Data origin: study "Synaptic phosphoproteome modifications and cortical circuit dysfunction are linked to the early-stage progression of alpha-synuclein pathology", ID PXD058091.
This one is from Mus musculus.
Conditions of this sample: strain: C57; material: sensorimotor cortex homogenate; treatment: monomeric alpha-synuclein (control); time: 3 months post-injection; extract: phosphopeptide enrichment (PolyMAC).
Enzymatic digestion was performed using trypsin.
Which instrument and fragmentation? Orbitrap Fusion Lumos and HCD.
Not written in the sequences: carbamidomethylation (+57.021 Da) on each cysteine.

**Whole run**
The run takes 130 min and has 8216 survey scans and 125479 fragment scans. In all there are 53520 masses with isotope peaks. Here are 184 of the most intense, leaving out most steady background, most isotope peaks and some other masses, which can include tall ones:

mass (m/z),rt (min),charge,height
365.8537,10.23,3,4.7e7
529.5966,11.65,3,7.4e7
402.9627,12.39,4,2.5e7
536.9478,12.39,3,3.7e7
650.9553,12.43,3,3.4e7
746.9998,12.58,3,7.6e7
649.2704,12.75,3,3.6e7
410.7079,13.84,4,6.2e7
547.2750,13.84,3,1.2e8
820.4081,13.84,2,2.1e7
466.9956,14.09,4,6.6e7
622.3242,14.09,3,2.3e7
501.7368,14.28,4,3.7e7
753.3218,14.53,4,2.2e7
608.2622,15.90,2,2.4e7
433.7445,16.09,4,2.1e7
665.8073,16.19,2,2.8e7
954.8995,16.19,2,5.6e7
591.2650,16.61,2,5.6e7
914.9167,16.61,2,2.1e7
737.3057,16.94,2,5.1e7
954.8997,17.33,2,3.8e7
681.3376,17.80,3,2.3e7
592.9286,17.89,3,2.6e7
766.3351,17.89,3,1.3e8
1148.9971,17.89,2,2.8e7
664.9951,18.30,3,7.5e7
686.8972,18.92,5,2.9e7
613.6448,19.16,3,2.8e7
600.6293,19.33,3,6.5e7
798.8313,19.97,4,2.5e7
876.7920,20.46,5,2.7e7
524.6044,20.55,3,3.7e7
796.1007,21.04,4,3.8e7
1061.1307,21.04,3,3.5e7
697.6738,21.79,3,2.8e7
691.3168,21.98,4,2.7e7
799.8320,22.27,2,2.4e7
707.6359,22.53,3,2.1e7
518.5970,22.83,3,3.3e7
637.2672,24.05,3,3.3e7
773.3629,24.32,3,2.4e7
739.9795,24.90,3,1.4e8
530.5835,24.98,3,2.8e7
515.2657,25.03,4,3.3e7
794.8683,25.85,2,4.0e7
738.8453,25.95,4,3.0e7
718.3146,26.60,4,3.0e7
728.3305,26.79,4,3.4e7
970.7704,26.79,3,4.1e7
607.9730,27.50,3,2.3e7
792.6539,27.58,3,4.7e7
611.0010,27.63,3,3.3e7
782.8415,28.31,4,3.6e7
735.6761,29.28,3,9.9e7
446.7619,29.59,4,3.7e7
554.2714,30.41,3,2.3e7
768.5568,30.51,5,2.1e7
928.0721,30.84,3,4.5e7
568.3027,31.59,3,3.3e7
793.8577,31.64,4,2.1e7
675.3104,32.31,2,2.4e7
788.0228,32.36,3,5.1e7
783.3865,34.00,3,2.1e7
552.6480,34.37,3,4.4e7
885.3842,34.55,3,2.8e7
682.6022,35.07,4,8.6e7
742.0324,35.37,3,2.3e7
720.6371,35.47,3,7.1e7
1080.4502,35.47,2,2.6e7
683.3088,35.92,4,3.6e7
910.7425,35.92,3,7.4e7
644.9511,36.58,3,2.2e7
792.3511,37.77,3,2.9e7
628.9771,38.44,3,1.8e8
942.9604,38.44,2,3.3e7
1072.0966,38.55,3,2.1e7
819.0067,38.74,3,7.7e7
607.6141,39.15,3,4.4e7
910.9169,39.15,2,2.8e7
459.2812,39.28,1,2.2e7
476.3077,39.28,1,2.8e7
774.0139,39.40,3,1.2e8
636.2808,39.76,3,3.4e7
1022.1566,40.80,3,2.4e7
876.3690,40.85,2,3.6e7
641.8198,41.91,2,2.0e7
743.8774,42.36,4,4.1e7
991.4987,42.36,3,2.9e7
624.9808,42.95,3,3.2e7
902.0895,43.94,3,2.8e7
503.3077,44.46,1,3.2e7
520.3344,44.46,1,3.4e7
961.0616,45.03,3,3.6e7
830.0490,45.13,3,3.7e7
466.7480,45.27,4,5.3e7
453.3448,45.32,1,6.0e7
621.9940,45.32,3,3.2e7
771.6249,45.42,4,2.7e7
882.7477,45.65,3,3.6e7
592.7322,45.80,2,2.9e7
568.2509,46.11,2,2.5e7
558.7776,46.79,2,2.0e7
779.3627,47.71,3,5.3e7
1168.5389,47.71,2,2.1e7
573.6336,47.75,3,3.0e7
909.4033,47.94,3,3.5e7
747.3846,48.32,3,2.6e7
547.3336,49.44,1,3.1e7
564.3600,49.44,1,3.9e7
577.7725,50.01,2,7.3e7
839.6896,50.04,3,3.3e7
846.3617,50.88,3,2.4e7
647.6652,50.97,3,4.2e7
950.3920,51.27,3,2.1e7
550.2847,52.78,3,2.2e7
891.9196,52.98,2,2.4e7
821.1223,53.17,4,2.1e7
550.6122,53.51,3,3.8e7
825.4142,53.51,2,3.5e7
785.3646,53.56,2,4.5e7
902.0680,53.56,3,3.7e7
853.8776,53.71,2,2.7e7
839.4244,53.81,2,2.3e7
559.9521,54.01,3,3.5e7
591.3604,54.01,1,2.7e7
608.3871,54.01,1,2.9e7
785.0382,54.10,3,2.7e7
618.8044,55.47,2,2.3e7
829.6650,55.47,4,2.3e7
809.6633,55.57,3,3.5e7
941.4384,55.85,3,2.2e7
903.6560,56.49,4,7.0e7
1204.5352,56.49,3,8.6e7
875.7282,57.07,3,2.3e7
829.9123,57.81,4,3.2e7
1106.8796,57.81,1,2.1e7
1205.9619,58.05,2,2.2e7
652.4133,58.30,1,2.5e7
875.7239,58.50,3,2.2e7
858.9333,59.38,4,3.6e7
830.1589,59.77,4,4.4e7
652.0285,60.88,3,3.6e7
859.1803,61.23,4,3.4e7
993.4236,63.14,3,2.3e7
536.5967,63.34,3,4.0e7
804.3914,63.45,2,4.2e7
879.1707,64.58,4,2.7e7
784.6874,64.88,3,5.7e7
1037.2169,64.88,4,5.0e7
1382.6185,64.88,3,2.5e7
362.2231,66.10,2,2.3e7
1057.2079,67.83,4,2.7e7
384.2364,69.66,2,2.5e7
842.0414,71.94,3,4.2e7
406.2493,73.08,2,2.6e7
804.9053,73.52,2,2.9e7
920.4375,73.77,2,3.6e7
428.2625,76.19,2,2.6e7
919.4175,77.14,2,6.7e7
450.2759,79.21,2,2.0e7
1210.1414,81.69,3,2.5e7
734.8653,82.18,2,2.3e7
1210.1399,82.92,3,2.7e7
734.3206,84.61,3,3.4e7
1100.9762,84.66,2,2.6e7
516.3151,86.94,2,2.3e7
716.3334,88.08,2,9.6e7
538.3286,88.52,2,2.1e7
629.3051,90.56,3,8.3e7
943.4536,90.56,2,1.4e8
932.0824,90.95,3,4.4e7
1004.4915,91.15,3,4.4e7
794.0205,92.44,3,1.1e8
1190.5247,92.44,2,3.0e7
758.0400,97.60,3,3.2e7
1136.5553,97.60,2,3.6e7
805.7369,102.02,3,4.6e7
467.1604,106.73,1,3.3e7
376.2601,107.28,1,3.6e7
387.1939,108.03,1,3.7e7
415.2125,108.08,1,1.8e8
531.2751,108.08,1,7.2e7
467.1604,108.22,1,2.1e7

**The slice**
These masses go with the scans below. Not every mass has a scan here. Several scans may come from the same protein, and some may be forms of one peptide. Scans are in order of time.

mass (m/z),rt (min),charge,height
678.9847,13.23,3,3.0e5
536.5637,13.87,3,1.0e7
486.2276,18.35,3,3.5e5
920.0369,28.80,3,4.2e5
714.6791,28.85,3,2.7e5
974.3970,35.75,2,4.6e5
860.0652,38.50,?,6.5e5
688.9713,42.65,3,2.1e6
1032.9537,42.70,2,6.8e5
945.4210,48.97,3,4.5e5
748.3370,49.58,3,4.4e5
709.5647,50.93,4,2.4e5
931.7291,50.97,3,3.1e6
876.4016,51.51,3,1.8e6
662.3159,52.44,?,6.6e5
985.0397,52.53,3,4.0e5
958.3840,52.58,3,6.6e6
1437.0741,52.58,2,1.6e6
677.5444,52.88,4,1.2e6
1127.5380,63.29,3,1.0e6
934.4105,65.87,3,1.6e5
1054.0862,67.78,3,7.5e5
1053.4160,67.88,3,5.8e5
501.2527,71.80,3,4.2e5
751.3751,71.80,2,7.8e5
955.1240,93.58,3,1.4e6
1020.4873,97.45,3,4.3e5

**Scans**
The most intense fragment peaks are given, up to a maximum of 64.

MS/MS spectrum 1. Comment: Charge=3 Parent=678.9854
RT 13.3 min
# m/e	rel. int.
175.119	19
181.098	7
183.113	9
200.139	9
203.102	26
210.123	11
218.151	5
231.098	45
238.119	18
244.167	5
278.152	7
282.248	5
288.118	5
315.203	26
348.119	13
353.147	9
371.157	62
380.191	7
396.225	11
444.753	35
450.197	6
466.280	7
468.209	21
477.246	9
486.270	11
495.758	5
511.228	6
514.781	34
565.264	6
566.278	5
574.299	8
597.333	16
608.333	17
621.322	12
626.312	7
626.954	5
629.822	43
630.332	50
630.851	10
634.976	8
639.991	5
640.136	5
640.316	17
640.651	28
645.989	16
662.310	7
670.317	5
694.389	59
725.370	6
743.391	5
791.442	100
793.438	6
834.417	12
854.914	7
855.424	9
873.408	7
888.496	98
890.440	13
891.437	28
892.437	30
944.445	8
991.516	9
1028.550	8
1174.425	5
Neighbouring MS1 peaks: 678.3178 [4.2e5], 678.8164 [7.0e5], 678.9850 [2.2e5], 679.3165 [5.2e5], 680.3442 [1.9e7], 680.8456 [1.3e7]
Rank 1: no confident match

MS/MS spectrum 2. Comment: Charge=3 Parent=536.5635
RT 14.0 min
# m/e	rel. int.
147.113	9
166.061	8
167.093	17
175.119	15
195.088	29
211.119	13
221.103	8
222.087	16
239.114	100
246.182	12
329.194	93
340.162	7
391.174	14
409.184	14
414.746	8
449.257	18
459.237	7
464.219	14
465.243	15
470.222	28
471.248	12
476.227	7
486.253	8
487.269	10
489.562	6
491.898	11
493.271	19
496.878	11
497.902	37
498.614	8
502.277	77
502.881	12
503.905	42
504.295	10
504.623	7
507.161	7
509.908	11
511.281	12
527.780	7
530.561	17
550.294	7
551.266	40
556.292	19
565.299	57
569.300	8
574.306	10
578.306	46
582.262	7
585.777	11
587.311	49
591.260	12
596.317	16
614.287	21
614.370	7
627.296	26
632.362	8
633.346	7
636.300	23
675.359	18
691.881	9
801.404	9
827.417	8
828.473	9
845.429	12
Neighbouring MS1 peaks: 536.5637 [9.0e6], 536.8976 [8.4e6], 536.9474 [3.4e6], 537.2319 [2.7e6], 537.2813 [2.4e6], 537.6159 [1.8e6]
Rank 1: THTS[Phospho]PPRAPSS[Phospho]PGR
How sure: moderate, 65%
Runners-up: THTS[Phospho]PPRAPS[Phospho]SPGR [very low, 20%]
Protein: Hepatic and glial cell adhesion molecule (Hepacam, Q640R3)
Peaks accounted for (top candidate): y1 = 175.119, y3 = 329.194, y10 2+ = 551.266, y13 3+ = 502.881, b2 = 239.114, b3 = 340.162, b4 = 507.161, y10-H3PO4 2+ = 502.277, y11-H3PO4 2+ = 585.777, y12-H3PO4 2+ = 636.300, b2-H2O = 221.103, b4-H3PO4 = 409.184, b11-H3PO4 2+ = 591.260, a2 = 211.119, precursor-H3PO4 3+ = 503.905, precursor-H2O 3+ = 530.561

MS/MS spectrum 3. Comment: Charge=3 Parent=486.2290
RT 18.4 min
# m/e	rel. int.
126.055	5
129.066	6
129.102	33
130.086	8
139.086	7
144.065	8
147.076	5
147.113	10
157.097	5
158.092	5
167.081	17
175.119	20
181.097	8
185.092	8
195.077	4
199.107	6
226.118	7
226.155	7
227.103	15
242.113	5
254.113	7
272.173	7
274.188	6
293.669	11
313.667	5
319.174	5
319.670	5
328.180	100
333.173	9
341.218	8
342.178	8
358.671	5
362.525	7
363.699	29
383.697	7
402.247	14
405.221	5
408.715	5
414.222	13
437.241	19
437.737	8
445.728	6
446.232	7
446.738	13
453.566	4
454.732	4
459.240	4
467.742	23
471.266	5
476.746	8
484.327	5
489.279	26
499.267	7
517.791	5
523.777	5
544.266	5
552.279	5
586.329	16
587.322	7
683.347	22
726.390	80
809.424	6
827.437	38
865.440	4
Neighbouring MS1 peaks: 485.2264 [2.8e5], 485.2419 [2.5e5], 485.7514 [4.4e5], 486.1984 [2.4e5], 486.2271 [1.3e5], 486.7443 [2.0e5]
Rank 1: none found

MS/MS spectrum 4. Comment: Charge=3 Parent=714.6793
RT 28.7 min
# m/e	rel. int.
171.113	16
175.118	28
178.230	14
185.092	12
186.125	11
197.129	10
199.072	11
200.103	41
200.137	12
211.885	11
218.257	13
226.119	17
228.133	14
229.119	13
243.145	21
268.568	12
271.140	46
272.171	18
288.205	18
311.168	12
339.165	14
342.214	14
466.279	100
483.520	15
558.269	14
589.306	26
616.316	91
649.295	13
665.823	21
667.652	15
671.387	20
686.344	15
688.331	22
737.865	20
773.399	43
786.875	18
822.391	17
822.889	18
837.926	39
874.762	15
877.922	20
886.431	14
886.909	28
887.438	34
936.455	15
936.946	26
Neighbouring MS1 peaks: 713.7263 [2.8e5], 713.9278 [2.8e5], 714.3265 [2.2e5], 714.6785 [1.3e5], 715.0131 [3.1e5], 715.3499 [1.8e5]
Rank 1: AAGAVEAVCTGHTGKVS[Phospho]PPPR
How sure: moderate, 80%
Runners-up: AAGAVEAVCTGHT[Phospho]GKVSPPPR [very low, 5%]
Protein: Serine/threonine-protein phosphatase 6 regulatory subunit 2 (Ppp6r2, Q8R3Q2)
Peaks accounted for (top candidate): y1 = 175.118, y2 = 272.171, y4 = 466.279, y14 2+ = 786.875, y15 2+ = 822.391, y16 2+ = 886.909, y17 2+ = 936.455, b3 = 200.103, b4 = 271.140, y15-H3PO4 2+ = 773.399, y16-H3PO4 2+ = 837.926, a4 = 243.145, GAV internal = 228.133, y15 2+ iso1 = 822.889

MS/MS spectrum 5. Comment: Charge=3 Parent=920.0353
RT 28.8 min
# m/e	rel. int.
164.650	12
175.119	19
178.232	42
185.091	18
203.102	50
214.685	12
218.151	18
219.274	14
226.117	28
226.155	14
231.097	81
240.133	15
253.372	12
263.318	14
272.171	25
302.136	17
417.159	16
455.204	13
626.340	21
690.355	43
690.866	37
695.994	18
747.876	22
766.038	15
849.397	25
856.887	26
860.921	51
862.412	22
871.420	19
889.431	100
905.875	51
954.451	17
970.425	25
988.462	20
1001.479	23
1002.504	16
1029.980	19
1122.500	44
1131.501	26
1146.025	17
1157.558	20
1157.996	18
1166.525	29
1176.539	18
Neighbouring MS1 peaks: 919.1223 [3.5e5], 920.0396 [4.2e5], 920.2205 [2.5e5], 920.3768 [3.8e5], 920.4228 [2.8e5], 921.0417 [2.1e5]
Rank 1: TEADST[Phospho]S[Phospho]EGPEDEAQRGQSTHLPR
How sure: low, 55%
Runners-up: TEADS[Phospho]TS[Phospho]EGPEDEAQRGQSTHLPR [very low, 30%]
Protein: Inverted formin-2 (Inf2, Q0GNC1)
Peaks accounted for (top candidate): y1 = 175.119, y2 = 272.171, y12 2+ = 690.355, y13 2+ = 747.876, y15 2+ = 860.921, y16 2+ = 889.431, b2 = 231.097, b3 = 302.136, b4 = 417.159, y18-H3PO4 2+ = 988.462, y20-H3PO4 2+ = 1122.500, a2 = 203.102

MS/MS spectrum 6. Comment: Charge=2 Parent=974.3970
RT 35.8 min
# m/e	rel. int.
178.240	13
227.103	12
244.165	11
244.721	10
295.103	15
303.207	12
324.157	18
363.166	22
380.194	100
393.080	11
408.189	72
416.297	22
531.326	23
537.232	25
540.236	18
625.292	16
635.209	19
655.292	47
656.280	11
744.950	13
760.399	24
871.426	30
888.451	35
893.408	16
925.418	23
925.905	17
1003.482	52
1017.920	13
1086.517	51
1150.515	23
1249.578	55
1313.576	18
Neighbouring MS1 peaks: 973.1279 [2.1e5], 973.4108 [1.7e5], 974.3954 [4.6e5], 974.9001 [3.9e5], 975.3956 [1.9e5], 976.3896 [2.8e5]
Rank 1: [Gln->pyro-Glu]-QNS[Phospho]LEYM[Oxidation]DQNDDRLK
How sure: very high, 99%
Runners-up: none found
Protein: Hepatic and glial cell adhesion molecule (Hepacam, Q640R3)
Peaks accounted for: y3 = 416.297, y4 = 531.326, y6 = 760.399, y7 = 888.451, y8 = 1003.482, y9 = 1150.515, y10 = 1313.576, b3 = 393.080, b5 = 635.209, y7-NH3 = 871.426, y9-CH4SO = 1086.517, y10-CH4SO = 1249.578, b3-H3PO4 = 295.103, b4-H3PO4 = 408.189, b5-H3PO4 = 537.232

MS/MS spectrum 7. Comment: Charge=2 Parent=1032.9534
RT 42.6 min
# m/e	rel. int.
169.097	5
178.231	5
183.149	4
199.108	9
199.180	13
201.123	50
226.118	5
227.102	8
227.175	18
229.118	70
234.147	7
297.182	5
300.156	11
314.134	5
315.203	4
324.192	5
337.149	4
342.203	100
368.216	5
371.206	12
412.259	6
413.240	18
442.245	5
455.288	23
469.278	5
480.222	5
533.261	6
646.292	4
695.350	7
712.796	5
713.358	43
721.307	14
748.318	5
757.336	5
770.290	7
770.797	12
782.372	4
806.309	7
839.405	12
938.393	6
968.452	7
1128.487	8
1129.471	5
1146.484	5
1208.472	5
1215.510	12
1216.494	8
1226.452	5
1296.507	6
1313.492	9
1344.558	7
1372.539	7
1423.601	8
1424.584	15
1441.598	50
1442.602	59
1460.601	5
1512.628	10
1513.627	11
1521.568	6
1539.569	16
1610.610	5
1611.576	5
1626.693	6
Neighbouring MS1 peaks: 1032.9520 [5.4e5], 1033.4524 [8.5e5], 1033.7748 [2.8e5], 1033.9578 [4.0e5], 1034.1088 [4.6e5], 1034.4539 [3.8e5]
Rank 1: DIILAPESCEGS[Phospho]PSSAHSK
How sure: very high, 98%
Runners-up: none found
Protein: Lethal(2) giant larvae protein homolog 1 (Llgl1, Q80Y17)
Peaks accounted for: y2 = 234.147, y3 = 371.206, y4 = 442.245, y7 = 713.358, y11 = 1226.452, y12 = 1313.492, y14 = 1539.569, y14 2+ = 770.290, y15 = 1610.610, b2 = 229.118, b3 = 342.203, b4 = 455.288, y7-H2O = 695.350, y8-H3PO4 = 782.372, y9-H3PO4 = 839.405, y10-H3PO4 = 968.452, y11-H3PO4 = 1128.487, y12-H3PO4 = 1215.510, y13-H3PO4 = 1344.558, y14-H3PO4 = 1441.598, y14-H2O = 1521.568, y14-H3PO4 2+ = 721.307, y15-H3PO4 = 1512.628, b3-H2O = 324.192, a2 = 201.123, AP internal = 169.097, PE-CO internal = 199.108, II-CO internal = 199.180, PE internal = 227.102, II internal = 227.175, PES internal = 314.134, PSSAH internal = 480.222, y14 2+ iso1 = 770.797, y14-H3PO4 iso1 = 1442.602, y15-H3PO4 iso1 = 1513.627

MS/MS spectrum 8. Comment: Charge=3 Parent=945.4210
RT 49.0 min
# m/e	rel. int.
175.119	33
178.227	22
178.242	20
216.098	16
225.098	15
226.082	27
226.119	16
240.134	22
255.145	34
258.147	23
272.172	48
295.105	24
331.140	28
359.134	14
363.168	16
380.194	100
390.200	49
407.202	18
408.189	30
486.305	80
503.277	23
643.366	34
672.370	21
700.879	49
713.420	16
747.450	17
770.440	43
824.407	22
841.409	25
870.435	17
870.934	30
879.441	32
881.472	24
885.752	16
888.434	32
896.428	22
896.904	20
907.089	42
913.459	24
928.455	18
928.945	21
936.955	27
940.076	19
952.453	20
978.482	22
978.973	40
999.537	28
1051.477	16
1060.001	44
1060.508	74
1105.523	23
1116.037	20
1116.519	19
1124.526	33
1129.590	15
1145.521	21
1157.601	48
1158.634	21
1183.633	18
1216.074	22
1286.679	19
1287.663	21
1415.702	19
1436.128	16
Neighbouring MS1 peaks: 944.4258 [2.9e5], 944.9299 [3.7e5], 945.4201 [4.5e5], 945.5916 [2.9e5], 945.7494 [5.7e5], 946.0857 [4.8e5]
Rank 1: QNS[Phospho]LEYM[Oxidation]DQNDDRLKSEADTLPR
How sure: moderate, 70%
Runners-up: QNSLEY[Phospho]M[Oxidation]DQNDDRLKSEADTLPR [very low, 20%]
Protein: Hepatic and glial cell adhesion molecule (Hepacam, Q640R3)
Peaks accounted for (top candidate): y1 = 175.119, y2 = 272.172, y4 = 486.305, y6 = 672.370, y8 = 888.434, y11 2+ = 643.366, y12 2+ = 700.879, y15 2+ = 879.441, y16 2+ = 936.955, y2-NH3 = 255.145, y8-H2O = 870.435, y15-NH3 2+ = 870.934, y16-NH3 2+ = 928.455, b2-H2O = 225.098, b2-NH3 = 226.082

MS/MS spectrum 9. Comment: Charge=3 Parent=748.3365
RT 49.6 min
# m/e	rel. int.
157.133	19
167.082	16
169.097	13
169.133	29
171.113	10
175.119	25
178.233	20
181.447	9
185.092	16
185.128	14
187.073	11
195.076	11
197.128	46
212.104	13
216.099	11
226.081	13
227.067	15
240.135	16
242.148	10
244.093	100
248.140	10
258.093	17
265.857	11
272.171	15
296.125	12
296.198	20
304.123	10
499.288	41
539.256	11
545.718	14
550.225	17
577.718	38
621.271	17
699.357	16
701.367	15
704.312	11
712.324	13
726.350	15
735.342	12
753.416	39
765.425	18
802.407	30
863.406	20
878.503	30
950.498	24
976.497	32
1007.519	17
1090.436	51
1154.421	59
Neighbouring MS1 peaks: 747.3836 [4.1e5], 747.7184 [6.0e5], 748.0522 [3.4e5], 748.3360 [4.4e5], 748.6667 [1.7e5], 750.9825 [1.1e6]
Rank 1: ALGS[Phospho]PTKQLLPCEM[Oxidation]ACNEK
How sure: moderate, 80%
Runners-up: ALGSPT[Phospho]KQLLPCEM[Oxidation]ACNEK [very low, 10%]
Protein: N-acetylneuraminate-9-phosphate synthase (Nans, Q99J77)
Peaks accounted for (top candidate): y4 = 550.225, y5 = 621.271, y9 = 1154.421, y9 2+ = 577.718, b2 = 185.128, b3 = 242.148, b7 = 735.342, b8 = 863.406, b9 = 976.497, y9-CH4SO = 1090.436, y9-CH4SO 2+ = 545.718, b8-H3PO4 = 765.425, b9-H3PO4 = 878.503, a2 = 157.133

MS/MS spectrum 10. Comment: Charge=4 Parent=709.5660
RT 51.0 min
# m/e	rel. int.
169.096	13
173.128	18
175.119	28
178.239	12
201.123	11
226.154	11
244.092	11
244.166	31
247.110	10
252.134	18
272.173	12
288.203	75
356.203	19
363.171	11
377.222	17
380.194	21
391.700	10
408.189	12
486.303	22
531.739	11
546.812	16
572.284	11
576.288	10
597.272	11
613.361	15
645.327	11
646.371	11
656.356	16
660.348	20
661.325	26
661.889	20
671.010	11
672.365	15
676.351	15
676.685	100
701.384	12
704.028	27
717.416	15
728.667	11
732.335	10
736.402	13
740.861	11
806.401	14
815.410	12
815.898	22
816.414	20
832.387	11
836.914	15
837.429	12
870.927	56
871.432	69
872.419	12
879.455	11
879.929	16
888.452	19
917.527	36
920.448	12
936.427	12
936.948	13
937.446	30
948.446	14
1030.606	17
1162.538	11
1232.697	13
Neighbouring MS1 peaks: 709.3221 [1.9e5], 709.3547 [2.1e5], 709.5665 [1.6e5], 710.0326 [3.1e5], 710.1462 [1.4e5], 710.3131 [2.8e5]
Rank 1: QNSLEY[Phospho]M[Oxidation]DQNDDRLKSEADTLPR at M+1
How sure: low, 45%
Runners-up: QNS[Phospho]LEYM[Oxidation]DQNDDRLKSEADTLPR at M+1 [very low, 25%]; QN[Deamidated]S[Phospho]LEYM[Oxidation]DQNDDRLKSEADTLPR [very low, 10%]
Protein: Hepatic and glial cell adhesion molecule (Hepacam, Q640R3), if the peptide is right
Peaks accounted for (top candidate): y1 = 175.119, y2 = 272.173, y4 = 486.303, y6 = 672.365, y8 = 888.452, y14 2+ = 815.410, y15 2+ = 879.455, y16 2+ = 936.948, y8-NH3 = 871.432, y14-H2O 2+ = 806.401, y15-NH3 2+ = 870.927, y16 2+ iso1 = 937.446

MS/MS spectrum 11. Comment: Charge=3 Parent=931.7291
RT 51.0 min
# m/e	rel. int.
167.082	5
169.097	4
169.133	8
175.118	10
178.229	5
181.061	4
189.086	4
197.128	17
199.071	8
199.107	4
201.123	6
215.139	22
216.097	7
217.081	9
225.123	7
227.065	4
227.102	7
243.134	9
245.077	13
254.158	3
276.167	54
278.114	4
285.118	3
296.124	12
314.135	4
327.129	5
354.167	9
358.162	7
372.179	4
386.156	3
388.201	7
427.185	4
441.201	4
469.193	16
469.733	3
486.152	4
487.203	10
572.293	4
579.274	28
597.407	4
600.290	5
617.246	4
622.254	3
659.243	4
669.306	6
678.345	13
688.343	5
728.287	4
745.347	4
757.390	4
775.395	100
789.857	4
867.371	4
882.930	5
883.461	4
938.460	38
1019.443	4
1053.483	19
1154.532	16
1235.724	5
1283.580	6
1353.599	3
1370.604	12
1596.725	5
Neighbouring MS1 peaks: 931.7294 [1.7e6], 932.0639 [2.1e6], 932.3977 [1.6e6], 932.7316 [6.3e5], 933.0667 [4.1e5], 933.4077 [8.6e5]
Rank 1: EIEDLSQSQS[Phospho]PESETDYPVSTDTR
How sure: moderate, 75%
Runners-up: EIEDLSQS[Phospho]QSPESETDYPVSTDTR [very low, 15%]; EIEDLS[Phospho]QSQSPESETDYPVSTDTR [very low, 10%]
Protein: Neurobeachin (Nbea, Q9EPN1)
Peaks accounted for (top candidate): y1 = 175.118, y2 = 276.167, y5 = 579.274, y6 = 678.345, y7 = 775.395, y7 2+ = 388.201, y8 = 938.460, y8 2+ = 469.733, y9 = 1053.483, y10 = 1154.532, y11 = 1283.580, y12 = 1370.604, b2 = 243.134, b3 = 372.179, b4 = 487.203, b5 = 600.290, y7-H2O = 757.390, y14-H2O 2+ = 789.857, b2-H2O = 225.123, b3-H2O = 354.167, b4-H2O = 469.193, b6-H2O = 669.306, a2 = 215.139, a5 = 572.293, PV-CO internal = 169.133, ST internal = 189.086, PV internal = 197.128, ES-H2O internal = 199.071, PE-CO internal = 199.107, LS internal = 201.123, SQ internal = 216.097, ES internal = 217.081, ED-H2O internal = 227.065, PE internal = 227.102, ED internal = 245.077, PES-H2O internal = 296.124, PES internal = 314.135, IED internal = 358.162

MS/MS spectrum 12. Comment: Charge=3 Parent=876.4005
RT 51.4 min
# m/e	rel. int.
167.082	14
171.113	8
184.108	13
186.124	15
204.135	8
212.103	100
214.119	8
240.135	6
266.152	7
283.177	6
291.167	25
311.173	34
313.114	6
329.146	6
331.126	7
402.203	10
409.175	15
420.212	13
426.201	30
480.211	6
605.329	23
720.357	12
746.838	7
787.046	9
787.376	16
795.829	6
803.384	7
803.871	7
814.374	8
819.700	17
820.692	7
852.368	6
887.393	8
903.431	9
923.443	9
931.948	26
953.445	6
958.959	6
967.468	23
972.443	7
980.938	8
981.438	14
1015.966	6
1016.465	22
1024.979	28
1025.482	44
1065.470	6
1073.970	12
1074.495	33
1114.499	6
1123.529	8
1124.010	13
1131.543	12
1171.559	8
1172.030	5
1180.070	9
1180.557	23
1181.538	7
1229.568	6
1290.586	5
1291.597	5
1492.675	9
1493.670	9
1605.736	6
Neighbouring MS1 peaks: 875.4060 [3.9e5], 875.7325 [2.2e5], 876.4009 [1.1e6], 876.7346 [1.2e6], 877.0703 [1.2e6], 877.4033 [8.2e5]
Rank 1: AVPNVDAGSIISDTERS[Phospho]DDGKESGK
How sure: low, 55%
Runners-up: AVPNVDAGSIIS[Phospho]DTERSDDGKESGK [very low, 20%]; AVPNVDAGSIISDT[Phospho]ERSDDGKESGK [very low, 20%]
Protein: Neurobeachin (Nbea, Q9EPN1)
Peaks accounted for (top candidate): y2 = 204.135, y3 = 291.167, y4 = 420.212, y6 = 605.329, y7 = 720.357, y14 2+ = 795.829, y15 2+ = 852.368, y18 2+ = 980.938, y19 2+ = 1016.465, y20 2+ = 1073.970, y23 3+ = 819.700, b2 = 171.113, y2-H2O = 186.124, y4-H2O = 402.203, y12-H3PO4 = 1290.586, y14-H3PO4 = 1492.675, y14-H3PO4 2+ = 746.838, y15-H3PO4 = 1605.736, y15-H3PO4 2+ = 803.384, y17-H3PO4 2+ = 903.431, y18-H3PO4 2+ = 931.948, y19-H3PO4 2+ = 967.468, y20-H3PO4 2+ = 1024.979, y20-NH3 2+ = 1065.470, y21-H3PO4 2+ = 1074.495, y21-H2O 2+ = 1114.499, y22-H3PO4 2+ = 1131.543, y22-NH3 2+ = 1172.030, y23-H3PO4 2+ = 1180.070, VPN internal = 311.173, NVD internal = 329.146, DAGS internal = 331.126, PNVD internal = 426.201, y18 2+ iso1 = 981.438, y20-H3PO4 2+ iso1 = 1025.482, y12-H3PO4 iso1 = 1291.597, y14-H3PO4 iso1 = 1493.670

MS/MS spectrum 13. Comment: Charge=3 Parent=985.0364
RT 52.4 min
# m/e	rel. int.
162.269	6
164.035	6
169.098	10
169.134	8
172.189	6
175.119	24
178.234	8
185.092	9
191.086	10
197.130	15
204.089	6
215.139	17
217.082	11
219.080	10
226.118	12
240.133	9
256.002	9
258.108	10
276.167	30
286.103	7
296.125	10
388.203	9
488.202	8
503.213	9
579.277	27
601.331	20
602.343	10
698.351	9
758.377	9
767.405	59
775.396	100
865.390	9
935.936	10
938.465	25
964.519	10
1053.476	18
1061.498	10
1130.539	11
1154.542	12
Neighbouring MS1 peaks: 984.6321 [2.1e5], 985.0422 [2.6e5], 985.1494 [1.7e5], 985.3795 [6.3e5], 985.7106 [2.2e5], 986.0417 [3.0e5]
Rank 1: EIEDLS[Phospho]QS[Phospho]QS[Phospho]PESETDYPVSTDTR
How sure: very low, 30%
Runners-up: EIEDLS[Phospho]QSQS[Phospho]PES[Phospho]ETDYPVSTDTR [very low, 30%]; EIEDLSQS[Phospho]QS[Phospho]PES[Phospho]ETDYPVSTDTR [very low, 15%]; EIEDLS[Phospho]QS[Phospho]QSPES[Phospho]ETDYPVSTDTR [very low, 5%]
Protein: Neurobeachin (Nbea, Q9EPN1), if the peptide is right
Peaks accounted for (top candidate): y1 = 175.119, y2 = 276.167, y5 = 579.277, y7 = 775.396, y7 2+ = 388.203, y8 = 938.465, y9 = 1053.476, y10 = 1154.542, y7-NH3 = 758.377, a2 = 215.139, PV-CO internal = 169.134, PV internal = 197.130, ES internal = 217.082

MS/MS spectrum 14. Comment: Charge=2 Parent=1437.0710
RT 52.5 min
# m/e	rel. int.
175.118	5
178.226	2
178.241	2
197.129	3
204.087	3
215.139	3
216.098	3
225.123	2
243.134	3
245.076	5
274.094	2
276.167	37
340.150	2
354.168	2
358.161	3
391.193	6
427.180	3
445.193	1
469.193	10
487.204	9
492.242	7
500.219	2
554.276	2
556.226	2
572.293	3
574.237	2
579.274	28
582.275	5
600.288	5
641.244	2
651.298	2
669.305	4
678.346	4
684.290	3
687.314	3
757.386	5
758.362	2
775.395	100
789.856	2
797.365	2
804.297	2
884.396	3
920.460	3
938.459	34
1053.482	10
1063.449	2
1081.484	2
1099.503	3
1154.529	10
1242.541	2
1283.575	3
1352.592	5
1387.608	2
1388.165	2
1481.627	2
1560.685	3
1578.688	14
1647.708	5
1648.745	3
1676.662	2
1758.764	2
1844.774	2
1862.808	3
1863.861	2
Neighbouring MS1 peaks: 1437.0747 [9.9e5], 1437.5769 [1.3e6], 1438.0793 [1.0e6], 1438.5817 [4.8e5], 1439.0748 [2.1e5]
Rank 1: EIEDLSQSQS[Phospho]PES[Phospho]ETDYPVSTDTR
How sure: low, 60%
Runners-up: EIEDLSQS[Phospho]QSPES[Phospho]ETDYPVSTDTR [very low, 35%]
Protein: Neurobeachin (Nbea, Q9EPN1)
Peaks accounted for (top candidate): y1 = 175.118, y2 = 276.167, y3 = 391.193, y4 = 492.242, y5 = 579.274, y6 = 678.346, y7 = 775.395, y8 = 938.459, y9 = 1053.482, y10 = 1154.529, y11 = 1283.575, y14 = 1676.662, b2 = 243.134, b4 = 487.204, b5 = 600.288, b6 = 687.314, y7-H2O = 757.386, y7-NH3 = 758.362, y8-H2O = 920.460, y12-H3PO4 = 1352.592, y13-H3PO4 = 1481.627, y14-H3PO4 = 1578.688, y14-H3PO4 2+ = 789.856, b2-H2O = 225.123, b3-H2O = 354.168, b4-H2O = 469.193, b5-H2O = 582.275, b6-H2O = 669.305, b7-H2O = 797.365, b8-H2O = 884.396, b10-H3PO4 = 1099.503, a2 = 215.139, a5 = 572.293, PV internal = 197.129, SQ internal = 216.098, ED internal = 245.076, IED-H2O internal = 340.150, IED internal = 358.161, EDLS internal = 445.193

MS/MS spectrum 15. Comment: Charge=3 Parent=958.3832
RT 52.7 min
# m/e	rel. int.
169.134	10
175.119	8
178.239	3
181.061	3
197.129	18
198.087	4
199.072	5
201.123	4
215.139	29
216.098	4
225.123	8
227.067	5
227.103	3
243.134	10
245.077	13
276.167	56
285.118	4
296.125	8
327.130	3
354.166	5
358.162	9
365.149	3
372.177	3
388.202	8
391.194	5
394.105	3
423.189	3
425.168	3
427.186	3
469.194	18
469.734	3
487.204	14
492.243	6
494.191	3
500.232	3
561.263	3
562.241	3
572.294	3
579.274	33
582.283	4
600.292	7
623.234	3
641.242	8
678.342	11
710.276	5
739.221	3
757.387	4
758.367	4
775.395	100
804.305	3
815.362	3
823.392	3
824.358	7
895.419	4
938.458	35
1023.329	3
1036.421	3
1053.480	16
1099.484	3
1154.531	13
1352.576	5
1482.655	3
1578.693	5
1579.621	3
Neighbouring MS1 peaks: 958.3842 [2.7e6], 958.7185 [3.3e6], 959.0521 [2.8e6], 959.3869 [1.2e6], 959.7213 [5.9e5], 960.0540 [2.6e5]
Rank 1: EIEDLSQSQS[Phospho]PES[Phospho]ETDYPVSTDTR
How sure: low, 55%
Runners-up: EIEDLSQS[Phospho]QSPES[Phospho]ETDYPVSTDTR [very low, 25%]; EIEDLS[Phospho]QSQSPES[Phospho]ETDYPVSTDTR [very low, 20%]
Protein: Neurobeachin (Nbea, Q9EPN1)
Peaks accounted for (top candidate): y1 = 175.119, y2 = 276.167, y3 = 391.194, y4 = 492.243, y5 = 579.274, y6 = 678.342, y7 = 775.395, y7 2+ = 388.202, y8 = 938.458, y8 2+ = 469.734, y9 = 1053.480, y10 = 1154.531, y13 = 1579.621, b2 = 243.134, b3 = 372.177, b4 = 487.204, b5 = 600.292, y5-H2O = 561.263, y7-H2O = 757.387, y7-NH3 = 758.367, y14-H3PO4 = 1578.693, b2-H2O = 225.123, b3-H2O = 354.166, b4-H2O = 469.194, b5-H2O = 582.283, b10-H3PO4 = 1099.484, a2 = 215.139, a5 = 572.294, PV-CO internal = 169.134, PV internal = 197.129, SQ-H2O internal = 198.087, LS internal = 201.123, SQ internal = 216.098, ED-H2O internal = 227.067, PE internal = 227.103, ED internal = 245.077, IED internal = 358.162, PVSTD internal = 500.232, PES[Phospho]ETD internal = 739.221

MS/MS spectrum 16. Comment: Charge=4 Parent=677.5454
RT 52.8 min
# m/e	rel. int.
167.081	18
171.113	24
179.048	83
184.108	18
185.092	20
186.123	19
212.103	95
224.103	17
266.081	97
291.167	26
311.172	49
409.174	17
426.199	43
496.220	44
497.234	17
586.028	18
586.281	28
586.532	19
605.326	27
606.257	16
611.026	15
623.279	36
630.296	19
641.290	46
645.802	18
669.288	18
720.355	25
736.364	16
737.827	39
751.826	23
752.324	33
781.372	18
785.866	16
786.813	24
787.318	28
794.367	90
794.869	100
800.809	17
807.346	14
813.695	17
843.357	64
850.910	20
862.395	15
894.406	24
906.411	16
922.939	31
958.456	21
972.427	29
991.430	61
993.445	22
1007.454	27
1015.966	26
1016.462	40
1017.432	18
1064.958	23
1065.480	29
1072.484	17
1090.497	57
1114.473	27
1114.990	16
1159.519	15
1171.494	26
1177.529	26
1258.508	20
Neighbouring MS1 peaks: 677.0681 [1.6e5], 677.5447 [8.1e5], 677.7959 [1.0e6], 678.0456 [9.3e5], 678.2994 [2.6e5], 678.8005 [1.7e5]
Rank 1: AVPNVDAGSIIS[Phospho]DTERS[Phospho]DDGKESGK
How sure: low, 50%
Runners-up: AVPNVDAGSIIS[Phospho]DT[Phospho]ERSDDGKESGK [very low, 35%]
Protein: Neurobeachin (Nbea, Q9EPN1)
Peaks accounted for (top candidate): y3 = 291.167, y6 = 605.326, y7 = 720.355, b2 = 171.113, y2-H2O = 186.123, y12-H3PO4 2+ = 645.802, y14-H3PO4 2+ = 786.813, y15-H3PO4 2+ = 843.357, y19-H3PO4 2+ = 1007.454, y20-H3PO4 2+ = 1064.958, y21-H3PO4 2+ = 1114.473, y22-H3PO4 2+ = 1171.494, b9-NH3 = 794.367, VPN internal = 311.172, PNVD internal = 426.199, PNVDA internal = 497.234, y14-H3PO4 2+ iso1 = 787.318

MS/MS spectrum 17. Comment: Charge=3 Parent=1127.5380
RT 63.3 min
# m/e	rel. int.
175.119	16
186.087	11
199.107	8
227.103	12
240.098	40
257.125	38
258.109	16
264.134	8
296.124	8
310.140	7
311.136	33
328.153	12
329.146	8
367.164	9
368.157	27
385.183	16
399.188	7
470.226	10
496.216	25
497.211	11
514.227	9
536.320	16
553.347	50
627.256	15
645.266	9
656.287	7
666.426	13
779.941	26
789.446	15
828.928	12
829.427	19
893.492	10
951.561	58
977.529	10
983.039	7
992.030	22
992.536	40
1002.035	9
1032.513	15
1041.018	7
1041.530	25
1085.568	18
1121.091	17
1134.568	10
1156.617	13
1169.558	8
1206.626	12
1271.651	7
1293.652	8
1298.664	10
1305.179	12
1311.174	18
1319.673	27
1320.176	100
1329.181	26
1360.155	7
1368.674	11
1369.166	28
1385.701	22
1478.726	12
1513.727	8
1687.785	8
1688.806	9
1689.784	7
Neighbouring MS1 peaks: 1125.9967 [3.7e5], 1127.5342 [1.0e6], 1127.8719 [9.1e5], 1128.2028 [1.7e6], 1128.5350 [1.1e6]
Rank 1: EQAGQMPETAAGEPTPEPPRTSS[Phospho]PTSLPPLAR
How sure: moderate, 70%
Runners-up: EQAGQMPETAAGEPTPEPPRTS[Phospho]SPTSLPPLAR [very low, 15%]; EQAGQMPETAAGEPTPEPPRT[Phospho]SSPTSLPPLAR [very low, 5%]
Protein: Eukaryotic translation initiation factor 4 gamma 3 (Eif4g3, Q80XI3)
Peaks accounted for (top candidate): y1 = 175.119, y5 = 553.347, y6 = 666.426, y9 = 951.561, y15 2+ = 828.928, y19 2+ = 1041.018, y26 2+ = 1368.674, b2 = 258.109, b3 = 329.146, b5 = 514.227, b6 = 645.266, y5-NH3 = 536.320, y15-H3PO4 2+ = 779.941, y19-H3PO4 2+ = 992.030, y19-NH3 2+ = 1032.513, y24-H3PO4 2+ = 1206.626, y26-H3PO4 2+ = 1319.673, y26-NH3 2+ = 1360.155, b2-H2O = 240.098, b3-H2O = 311.136, b4-H2O = 368.157, b5-H2O = 496.216, b6-H2O = 627.256, GQ internal = 186.087, PT internal = 199.107, PE internal = 227.103, QAG internal = 257.125, PET-H2O internal = 310.140, PET internal = 328.153, QAGQ internal = 385.183, PETA internal = 399.188, PETAA internal = 470.226, y15 2+ iso1 = 829.427, y19-H3PO4 2+ iso1 = 992.536, y26 2+ iso1 = 1369.166

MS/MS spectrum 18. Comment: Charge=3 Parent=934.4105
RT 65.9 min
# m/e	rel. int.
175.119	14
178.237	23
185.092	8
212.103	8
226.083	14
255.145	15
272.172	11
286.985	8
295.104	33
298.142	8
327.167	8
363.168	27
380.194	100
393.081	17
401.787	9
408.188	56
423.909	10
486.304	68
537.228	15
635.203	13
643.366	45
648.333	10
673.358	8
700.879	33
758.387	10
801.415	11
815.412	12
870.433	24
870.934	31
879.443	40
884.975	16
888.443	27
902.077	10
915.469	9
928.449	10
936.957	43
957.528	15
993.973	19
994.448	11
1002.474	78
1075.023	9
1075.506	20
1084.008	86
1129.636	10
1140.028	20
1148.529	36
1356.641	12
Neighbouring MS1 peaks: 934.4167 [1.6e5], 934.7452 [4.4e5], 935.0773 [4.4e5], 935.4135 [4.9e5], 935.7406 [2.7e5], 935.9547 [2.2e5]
Rank 1: [Gln->pyro-Glu]-QNS[Phospho]LEYMDQNDDRLKSEADTLPR
How sure: very high, 99%
Runners-up: none found
Protein: Hepatic and glial cell adhesion molecule (Hepacam, Q640R3)
Peaks accounted for: y1 = 175.119, y2 = 272.172, y4 = 486.304, y7 = 801.415, y8 = 888.443, y11 2+ = 643.366, y12 2+ = 700.879, y13 2+ = 758.387, y14 2+ = 815.412, y15 2+ = 879.443, y16 2+ = 936.957, y17 2+ = 1002.474, y18 2+ = 1084.008, y19 2+ = 1148.529, b2 = 226.083, b3 = 393.081, b5 = 635.203, y2-NH3 = 255.145, y8-H2O = 870.433, y15-NH3 2+ = 870.934, y16-NH3 2+ = 928.449, b3-H3PO4 = 295.104, b4-H3PO4 = 408.188, b5-H3PO4 = 537.228

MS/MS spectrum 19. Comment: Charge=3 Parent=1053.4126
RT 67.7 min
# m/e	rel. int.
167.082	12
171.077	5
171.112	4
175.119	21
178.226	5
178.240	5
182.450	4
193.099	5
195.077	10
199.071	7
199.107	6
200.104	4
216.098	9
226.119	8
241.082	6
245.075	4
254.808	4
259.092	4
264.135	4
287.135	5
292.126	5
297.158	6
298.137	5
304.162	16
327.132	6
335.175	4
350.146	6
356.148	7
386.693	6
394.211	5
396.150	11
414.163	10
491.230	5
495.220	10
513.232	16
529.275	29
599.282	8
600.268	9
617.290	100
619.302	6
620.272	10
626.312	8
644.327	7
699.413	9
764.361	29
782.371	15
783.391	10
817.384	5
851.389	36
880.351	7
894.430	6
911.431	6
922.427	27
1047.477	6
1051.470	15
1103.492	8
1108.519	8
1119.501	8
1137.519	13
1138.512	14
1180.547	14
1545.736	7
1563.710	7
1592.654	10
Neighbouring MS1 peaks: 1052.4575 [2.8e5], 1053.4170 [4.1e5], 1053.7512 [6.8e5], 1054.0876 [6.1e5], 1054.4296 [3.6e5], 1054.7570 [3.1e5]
Rank 1: ESQSVLIADGDGS[Phospho]EVS[Phospho]DEEEASFPSEER
How sure: moderate, 75%
Runners-up: ESQS[Phospho]VLIADGDGSEVS[Phospho]DEEEASFPSEER [very low, 5%]
Protein: Cyclin-G-associated kinase (Gak, Q99KY4), if the peptide is right
Peaks accounted for (top candidate): y1 = 175.119, y2 = 304.162, y5 = 617.290, y6 = 764.361, y7 = 851.389, y8 = 922.427, y9 = 1051.470, b6 = 644.327, y2-NH3 = 287.135, y5-H2O = 599.282, y5-NH3 = 600.268, b2-H2O = 199.071, b3-H2O = 327.132, b4-H2O = 414.163, b5-H2O = 513.232, b6-H2O = 626.312, SQ internal = 216.098, EE-H2O internal = 241.082, DE internal = 245.075, EE internal = 259.092

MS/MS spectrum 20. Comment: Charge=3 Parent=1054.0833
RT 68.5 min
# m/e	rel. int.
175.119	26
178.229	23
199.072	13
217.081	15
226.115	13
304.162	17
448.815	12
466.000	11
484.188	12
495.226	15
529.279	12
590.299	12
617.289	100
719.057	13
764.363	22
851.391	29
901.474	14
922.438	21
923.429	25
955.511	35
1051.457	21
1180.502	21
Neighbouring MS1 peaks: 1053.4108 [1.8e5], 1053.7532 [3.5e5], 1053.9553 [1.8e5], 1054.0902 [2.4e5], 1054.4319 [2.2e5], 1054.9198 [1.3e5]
Rank 1: ES[Phospho]QSVLIADGDGSEVS[Phospho]DEEEASFPSEER at M+2
How sure: very low, 25%
Runners-up: ES[Phospho]QS[Phospho]VLIADGDGSEVSDEEEASFPSEER at M+2 [very low, 20%]; ES[Phospho]QSVLIADGDGS[Phospho]EVSDEEEASFPSEER at M+2 [very low, 15%]; ESQS[Phospho]VLIADGDGSEVS[Phospho]DEEEASFPSEER at M+2 [very low, 15%]
Protein: Cyclin-G-associated kinase (Gak, Q99KY4), if the peptide is right
Peaks accounted for (top candidate): y1 = 175.119, y2 = 304.162, y5 = 617.289, y6 = 764.363, y7 = 851.391, y8 = 922.438, y9 = 1051.457, y10 = 1180.502, b2-H3PO4 = 199.072, SE internal = 217.081

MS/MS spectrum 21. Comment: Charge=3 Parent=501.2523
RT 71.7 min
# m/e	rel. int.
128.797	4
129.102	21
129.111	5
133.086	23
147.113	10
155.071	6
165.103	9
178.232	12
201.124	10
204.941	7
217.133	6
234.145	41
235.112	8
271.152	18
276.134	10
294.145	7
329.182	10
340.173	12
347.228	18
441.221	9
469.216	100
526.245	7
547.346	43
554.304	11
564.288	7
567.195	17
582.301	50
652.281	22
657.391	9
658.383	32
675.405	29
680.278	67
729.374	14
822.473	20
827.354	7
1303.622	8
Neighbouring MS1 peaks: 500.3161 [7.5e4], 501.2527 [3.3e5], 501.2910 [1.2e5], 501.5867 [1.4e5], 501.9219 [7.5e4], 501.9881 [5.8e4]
Rank 1: RNS[Phospho]ELFQSLISK
How sure: very high, 99%
Runners-up: none found
Protein: BTB/POZ domain-containing protein KCTD8 (Kctd8, Q50H33)
Peaks accounted for: y1 = 147.113, y2 = 234.145, y3 = 347.228, y5 = 547.346, y6 = 675.405, y7 = 822.473, b2 = 271.152, b4 = 567.195, b5 = 680.278, b6 = 827.354, y1-H2O = 129.102, y6-H2O = 657.391, y6-NH3 = 658.383, b3-H3PO4 = 340.173, b4-H3PO4 = 469.216, b4-H3PO4 2+ = 235.112, b5-H3PO4 = 582.301, b6-H3PO4 = 729.374, a1 = 129.111, a5 = 652.281, SL internal = 201.124, FQ internal = 276.134, QSL internal = 329.182

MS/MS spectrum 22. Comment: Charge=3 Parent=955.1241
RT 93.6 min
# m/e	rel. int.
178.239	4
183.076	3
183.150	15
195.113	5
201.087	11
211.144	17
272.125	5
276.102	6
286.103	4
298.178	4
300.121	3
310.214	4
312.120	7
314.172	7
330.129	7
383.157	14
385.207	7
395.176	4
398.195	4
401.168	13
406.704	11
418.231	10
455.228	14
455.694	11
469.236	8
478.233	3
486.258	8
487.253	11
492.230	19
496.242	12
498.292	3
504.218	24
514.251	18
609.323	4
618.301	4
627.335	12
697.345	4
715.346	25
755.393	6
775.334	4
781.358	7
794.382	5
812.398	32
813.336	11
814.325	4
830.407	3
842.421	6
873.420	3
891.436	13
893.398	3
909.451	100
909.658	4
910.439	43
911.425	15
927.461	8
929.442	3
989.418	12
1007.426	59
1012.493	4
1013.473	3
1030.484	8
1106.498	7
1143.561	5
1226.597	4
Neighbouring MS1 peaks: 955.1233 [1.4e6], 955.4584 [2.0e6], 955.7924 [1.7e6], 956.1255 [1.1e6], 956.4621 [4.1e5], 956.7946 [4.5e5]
Rank 1: EAEALLQSMGLTTDSPIVPPPMS[Phospho]PSSK
How sure: very high, 98%
Runners-up: none found
Protein: Cytoplasmic dynein 1 intermediate chain 2 (Dync1i2, O88487)
Peaks accounted for: y4 = 418.231, y8 2+ = 455.694, y9 = 1007.426, y9 2+ = 504.218, y10 = 1106.498, b2 = 201.087, b3 = 330.129, b4 = 401.168, b5 = 514.251, b6 = 627.335, b7 = 755.393, b8 = 842.421, b10 = 1030.484, b11 = 1143.561, y5-H3PO4 = 487.253, y7-H3PO4 = 715.346, y8-H3PO4 = 812.398, y8-H3PO4 2+ = 406.704, y9-H3PO4 = 909.451, y9-H2O = 989.418, y9-H3PO4 2+ = 455.228, b2-H2O = 183.076, b3-H2O = 312.120, b4-H2O = 383.157, b5-H2O = 496.242, b6-H2O = 609.323, b10-NH3 = 1013.473, b12-H2O = 1226.597, a5 = 486.258, PI-CO internal = 183.150, PP internal = 195.113, PI internal = 211.144, AEA internal = 272.125, SMG internal = 276.102, SPI internal = 298.178, DSP internal = 300.121, PIV internal = 310.214, EAL internal = 314.172, AEAL internal = 385.207

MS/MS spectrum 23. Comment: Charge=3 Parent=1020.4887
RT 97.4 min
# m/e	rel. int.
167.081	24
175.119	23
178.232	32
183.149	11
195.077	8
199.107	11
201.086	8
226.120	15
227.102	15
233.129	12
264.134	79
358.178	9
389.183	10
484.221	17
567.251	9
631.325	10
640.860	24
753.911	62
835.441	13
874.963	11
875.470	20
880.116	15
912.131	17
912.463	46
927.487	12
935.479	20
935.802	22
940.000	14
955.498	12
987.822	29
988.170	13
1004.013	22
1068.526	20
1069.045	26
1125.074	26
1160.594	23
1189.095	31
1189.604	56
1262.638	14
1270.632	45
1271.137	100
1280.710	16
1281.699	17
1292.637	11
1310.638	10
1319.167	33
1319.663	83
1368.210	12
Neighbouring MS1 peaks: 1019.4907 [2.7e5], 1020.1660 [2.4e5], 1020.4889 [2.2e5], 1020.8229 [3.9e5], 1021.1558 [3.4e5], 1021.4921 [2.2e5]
Rank 1: ASS[Phospho]PPYGALEEELEPEPSAFSFLSLRR
How sure: low, 60%
Runners-up: AS[Phospho]SPPYGALEEELEPEPSAFSFLSLRR [very low, 30%]
Protein: Spermatogenesis-associated protein 2-like protein (Spata2l, Q8BNN1)
Peaks accounted for (top candidate): y1 = 175.119, y11 = 1280.710, y11 2+ = 640.860, y13 2+ = 753.911, y15 2+ = 874.963, y17 2+ = 1004.013, y18 2+ = 1068.526, y19 2+ = 1125.074, y20 2+ = 1160.594, y21 2+ = 1189.095, y22 2+ = 1270.632, y23 2+ = 1319.167, y24 3+ = 912.131, y23-NH3 2+ = 1310.638, precursor-H3PO4 3+ = 987.822, PPY internal = 358.178, PYGA internal = 389.183, y15 2+ iso1 = 875.470, y24 3+ iso1 = 912.463, y21 2+ iso1 = 1189.604, y22 2+ iso1 = 1271.137, y23 2+ iso1 = 1319.663

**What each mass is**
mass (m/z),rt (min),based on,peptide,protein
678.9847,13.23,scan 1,unknown,-
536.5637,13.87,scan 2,THTS[Phospho]PPRAPSS[Phospho]PGR (site uncertain),Hepacam
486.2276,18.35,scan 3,unknown,-
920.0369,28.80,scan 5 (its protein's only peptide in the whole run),TEADST[Phospho]S[Phospho]EGPEDEAQRGQSTHLPR (site uncertain),Inf2 (rests on one peptide)
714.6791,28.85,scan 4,AAGAVEAVCTGHTGKVS[Phospho]PPPR (site uncertain),Ppp6r2
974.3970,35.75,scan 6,[Gln->pyro-Glu]-QNS[Phospho]LEYM[Oxidation]DQNDDRLK,Hepacam
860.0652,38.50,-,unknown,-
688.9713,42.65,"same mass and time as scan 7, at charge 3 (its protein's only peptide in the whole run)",DIILAPESCEGS[Phospho]PSSAHSK,Llgl1 (rests on one peptide)
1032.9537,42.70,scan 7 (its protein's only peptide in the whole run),DIILAPESCEGS[Phospho]PSSAHSK,Llgl1 (rests on one peptide)
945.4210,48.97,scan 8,QNS[Phospho]LEYM[Oxidation]DQNDDRLKSEADTLPR (site uncertain),Hepacam
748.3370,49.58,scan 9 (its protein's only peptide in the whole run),ALGS[Phospho]PTKQLLPCEM[Oxidation]ACNEK (site uncertain),Nans (rests on one peptide)
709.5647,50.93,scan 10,QNSLEY[Phospho]M[Oxidation]DQNDDRLKSEADTLPR at M+1 (only a guess),"Hepacam, if the peptide is right"
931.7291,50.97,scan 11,EIEDLSQSQS[Phospho]PESETDYPVSTDTR (site uncertain),Nbea
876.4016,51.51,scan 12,AVPNVDAGSIISDTERS[Phospho]DDGKESGK (site uncertain),Nbea
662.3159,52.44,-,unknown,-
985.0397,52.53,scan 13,EIEDLS[Phospho]QS[Phospho]QS[Phospho]PESETDYPVSTDTR (only a guess),"Nbea, if the peptide is right"
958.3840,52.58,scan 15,EIEDLSQSQS[Phospho]PES[Phospho]ETDYPVSTDTR (site uncertain),Nbea
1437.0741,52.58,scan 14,EIEDLSQSQS[Phospho]PES[Phospho]ETDYPVSTDTR (site uncertain),Nbea
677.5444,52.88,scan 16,AVPNVDAGSIIS[Phospho]DTERS[Phospho]DDGKESGK (site uncertain),Nbea
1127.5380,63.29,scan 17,EQAGQMPETAAGEPTPEPPRTSS[Phospho]PTSLPPLAR (site uncertain),Eif4g3
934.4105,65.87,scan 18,[Gln->pyro-Glu]-QNS[Phospho]LEYMDQNDDRLKSEADTLPR,Hepacam
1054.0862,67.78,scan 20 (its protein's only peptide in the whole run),ES[Phospho]QSVLIADGDGSEVS[Phospho]DEEEASFPSEER at M+2 (only a guess),"Gak, if the peptide is right (rests on one peptide)"
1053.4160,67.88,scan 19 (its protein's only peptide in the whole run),ESQSVLIADGDGS[Phospho]EVS[Phospho]DEEEASFPSEER (uncertain),"Gak, if the peptide is right (rests on one peptide)"
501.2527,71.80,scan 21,RNS[Phospho]ELFQSLISK,Kctd8
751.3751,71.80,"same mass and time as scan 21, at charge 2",RNS[Phospho]ELFQSLISK,Kctd8
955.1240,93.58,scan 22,EAEALLQSMGLTTDSPIVPPPMS[Phospho]PSSK,Dync1i2
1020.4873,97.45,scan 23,ASS[Phospho]PPYGALEEELEPEPSAFSFLSLRR (site uncertain),Spata2l

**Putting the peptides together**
- Scans 2, 6, 8 and 18: 3 peptides of Hepatic and glial cell adhesion molecule (Hepacam, Q640R3). These scans cover residues 278-300 and 376-389 of its 418 residues. Scan 10 may belong here too.
- Scans 11, 12, 14, 15 and 16: 2 peptides of Neurobeachin (Nbea, Q9EPN1). These scans cover residues 992-1015 and 1241-1265 of its 2936 residues. Scan 13 may belong here too.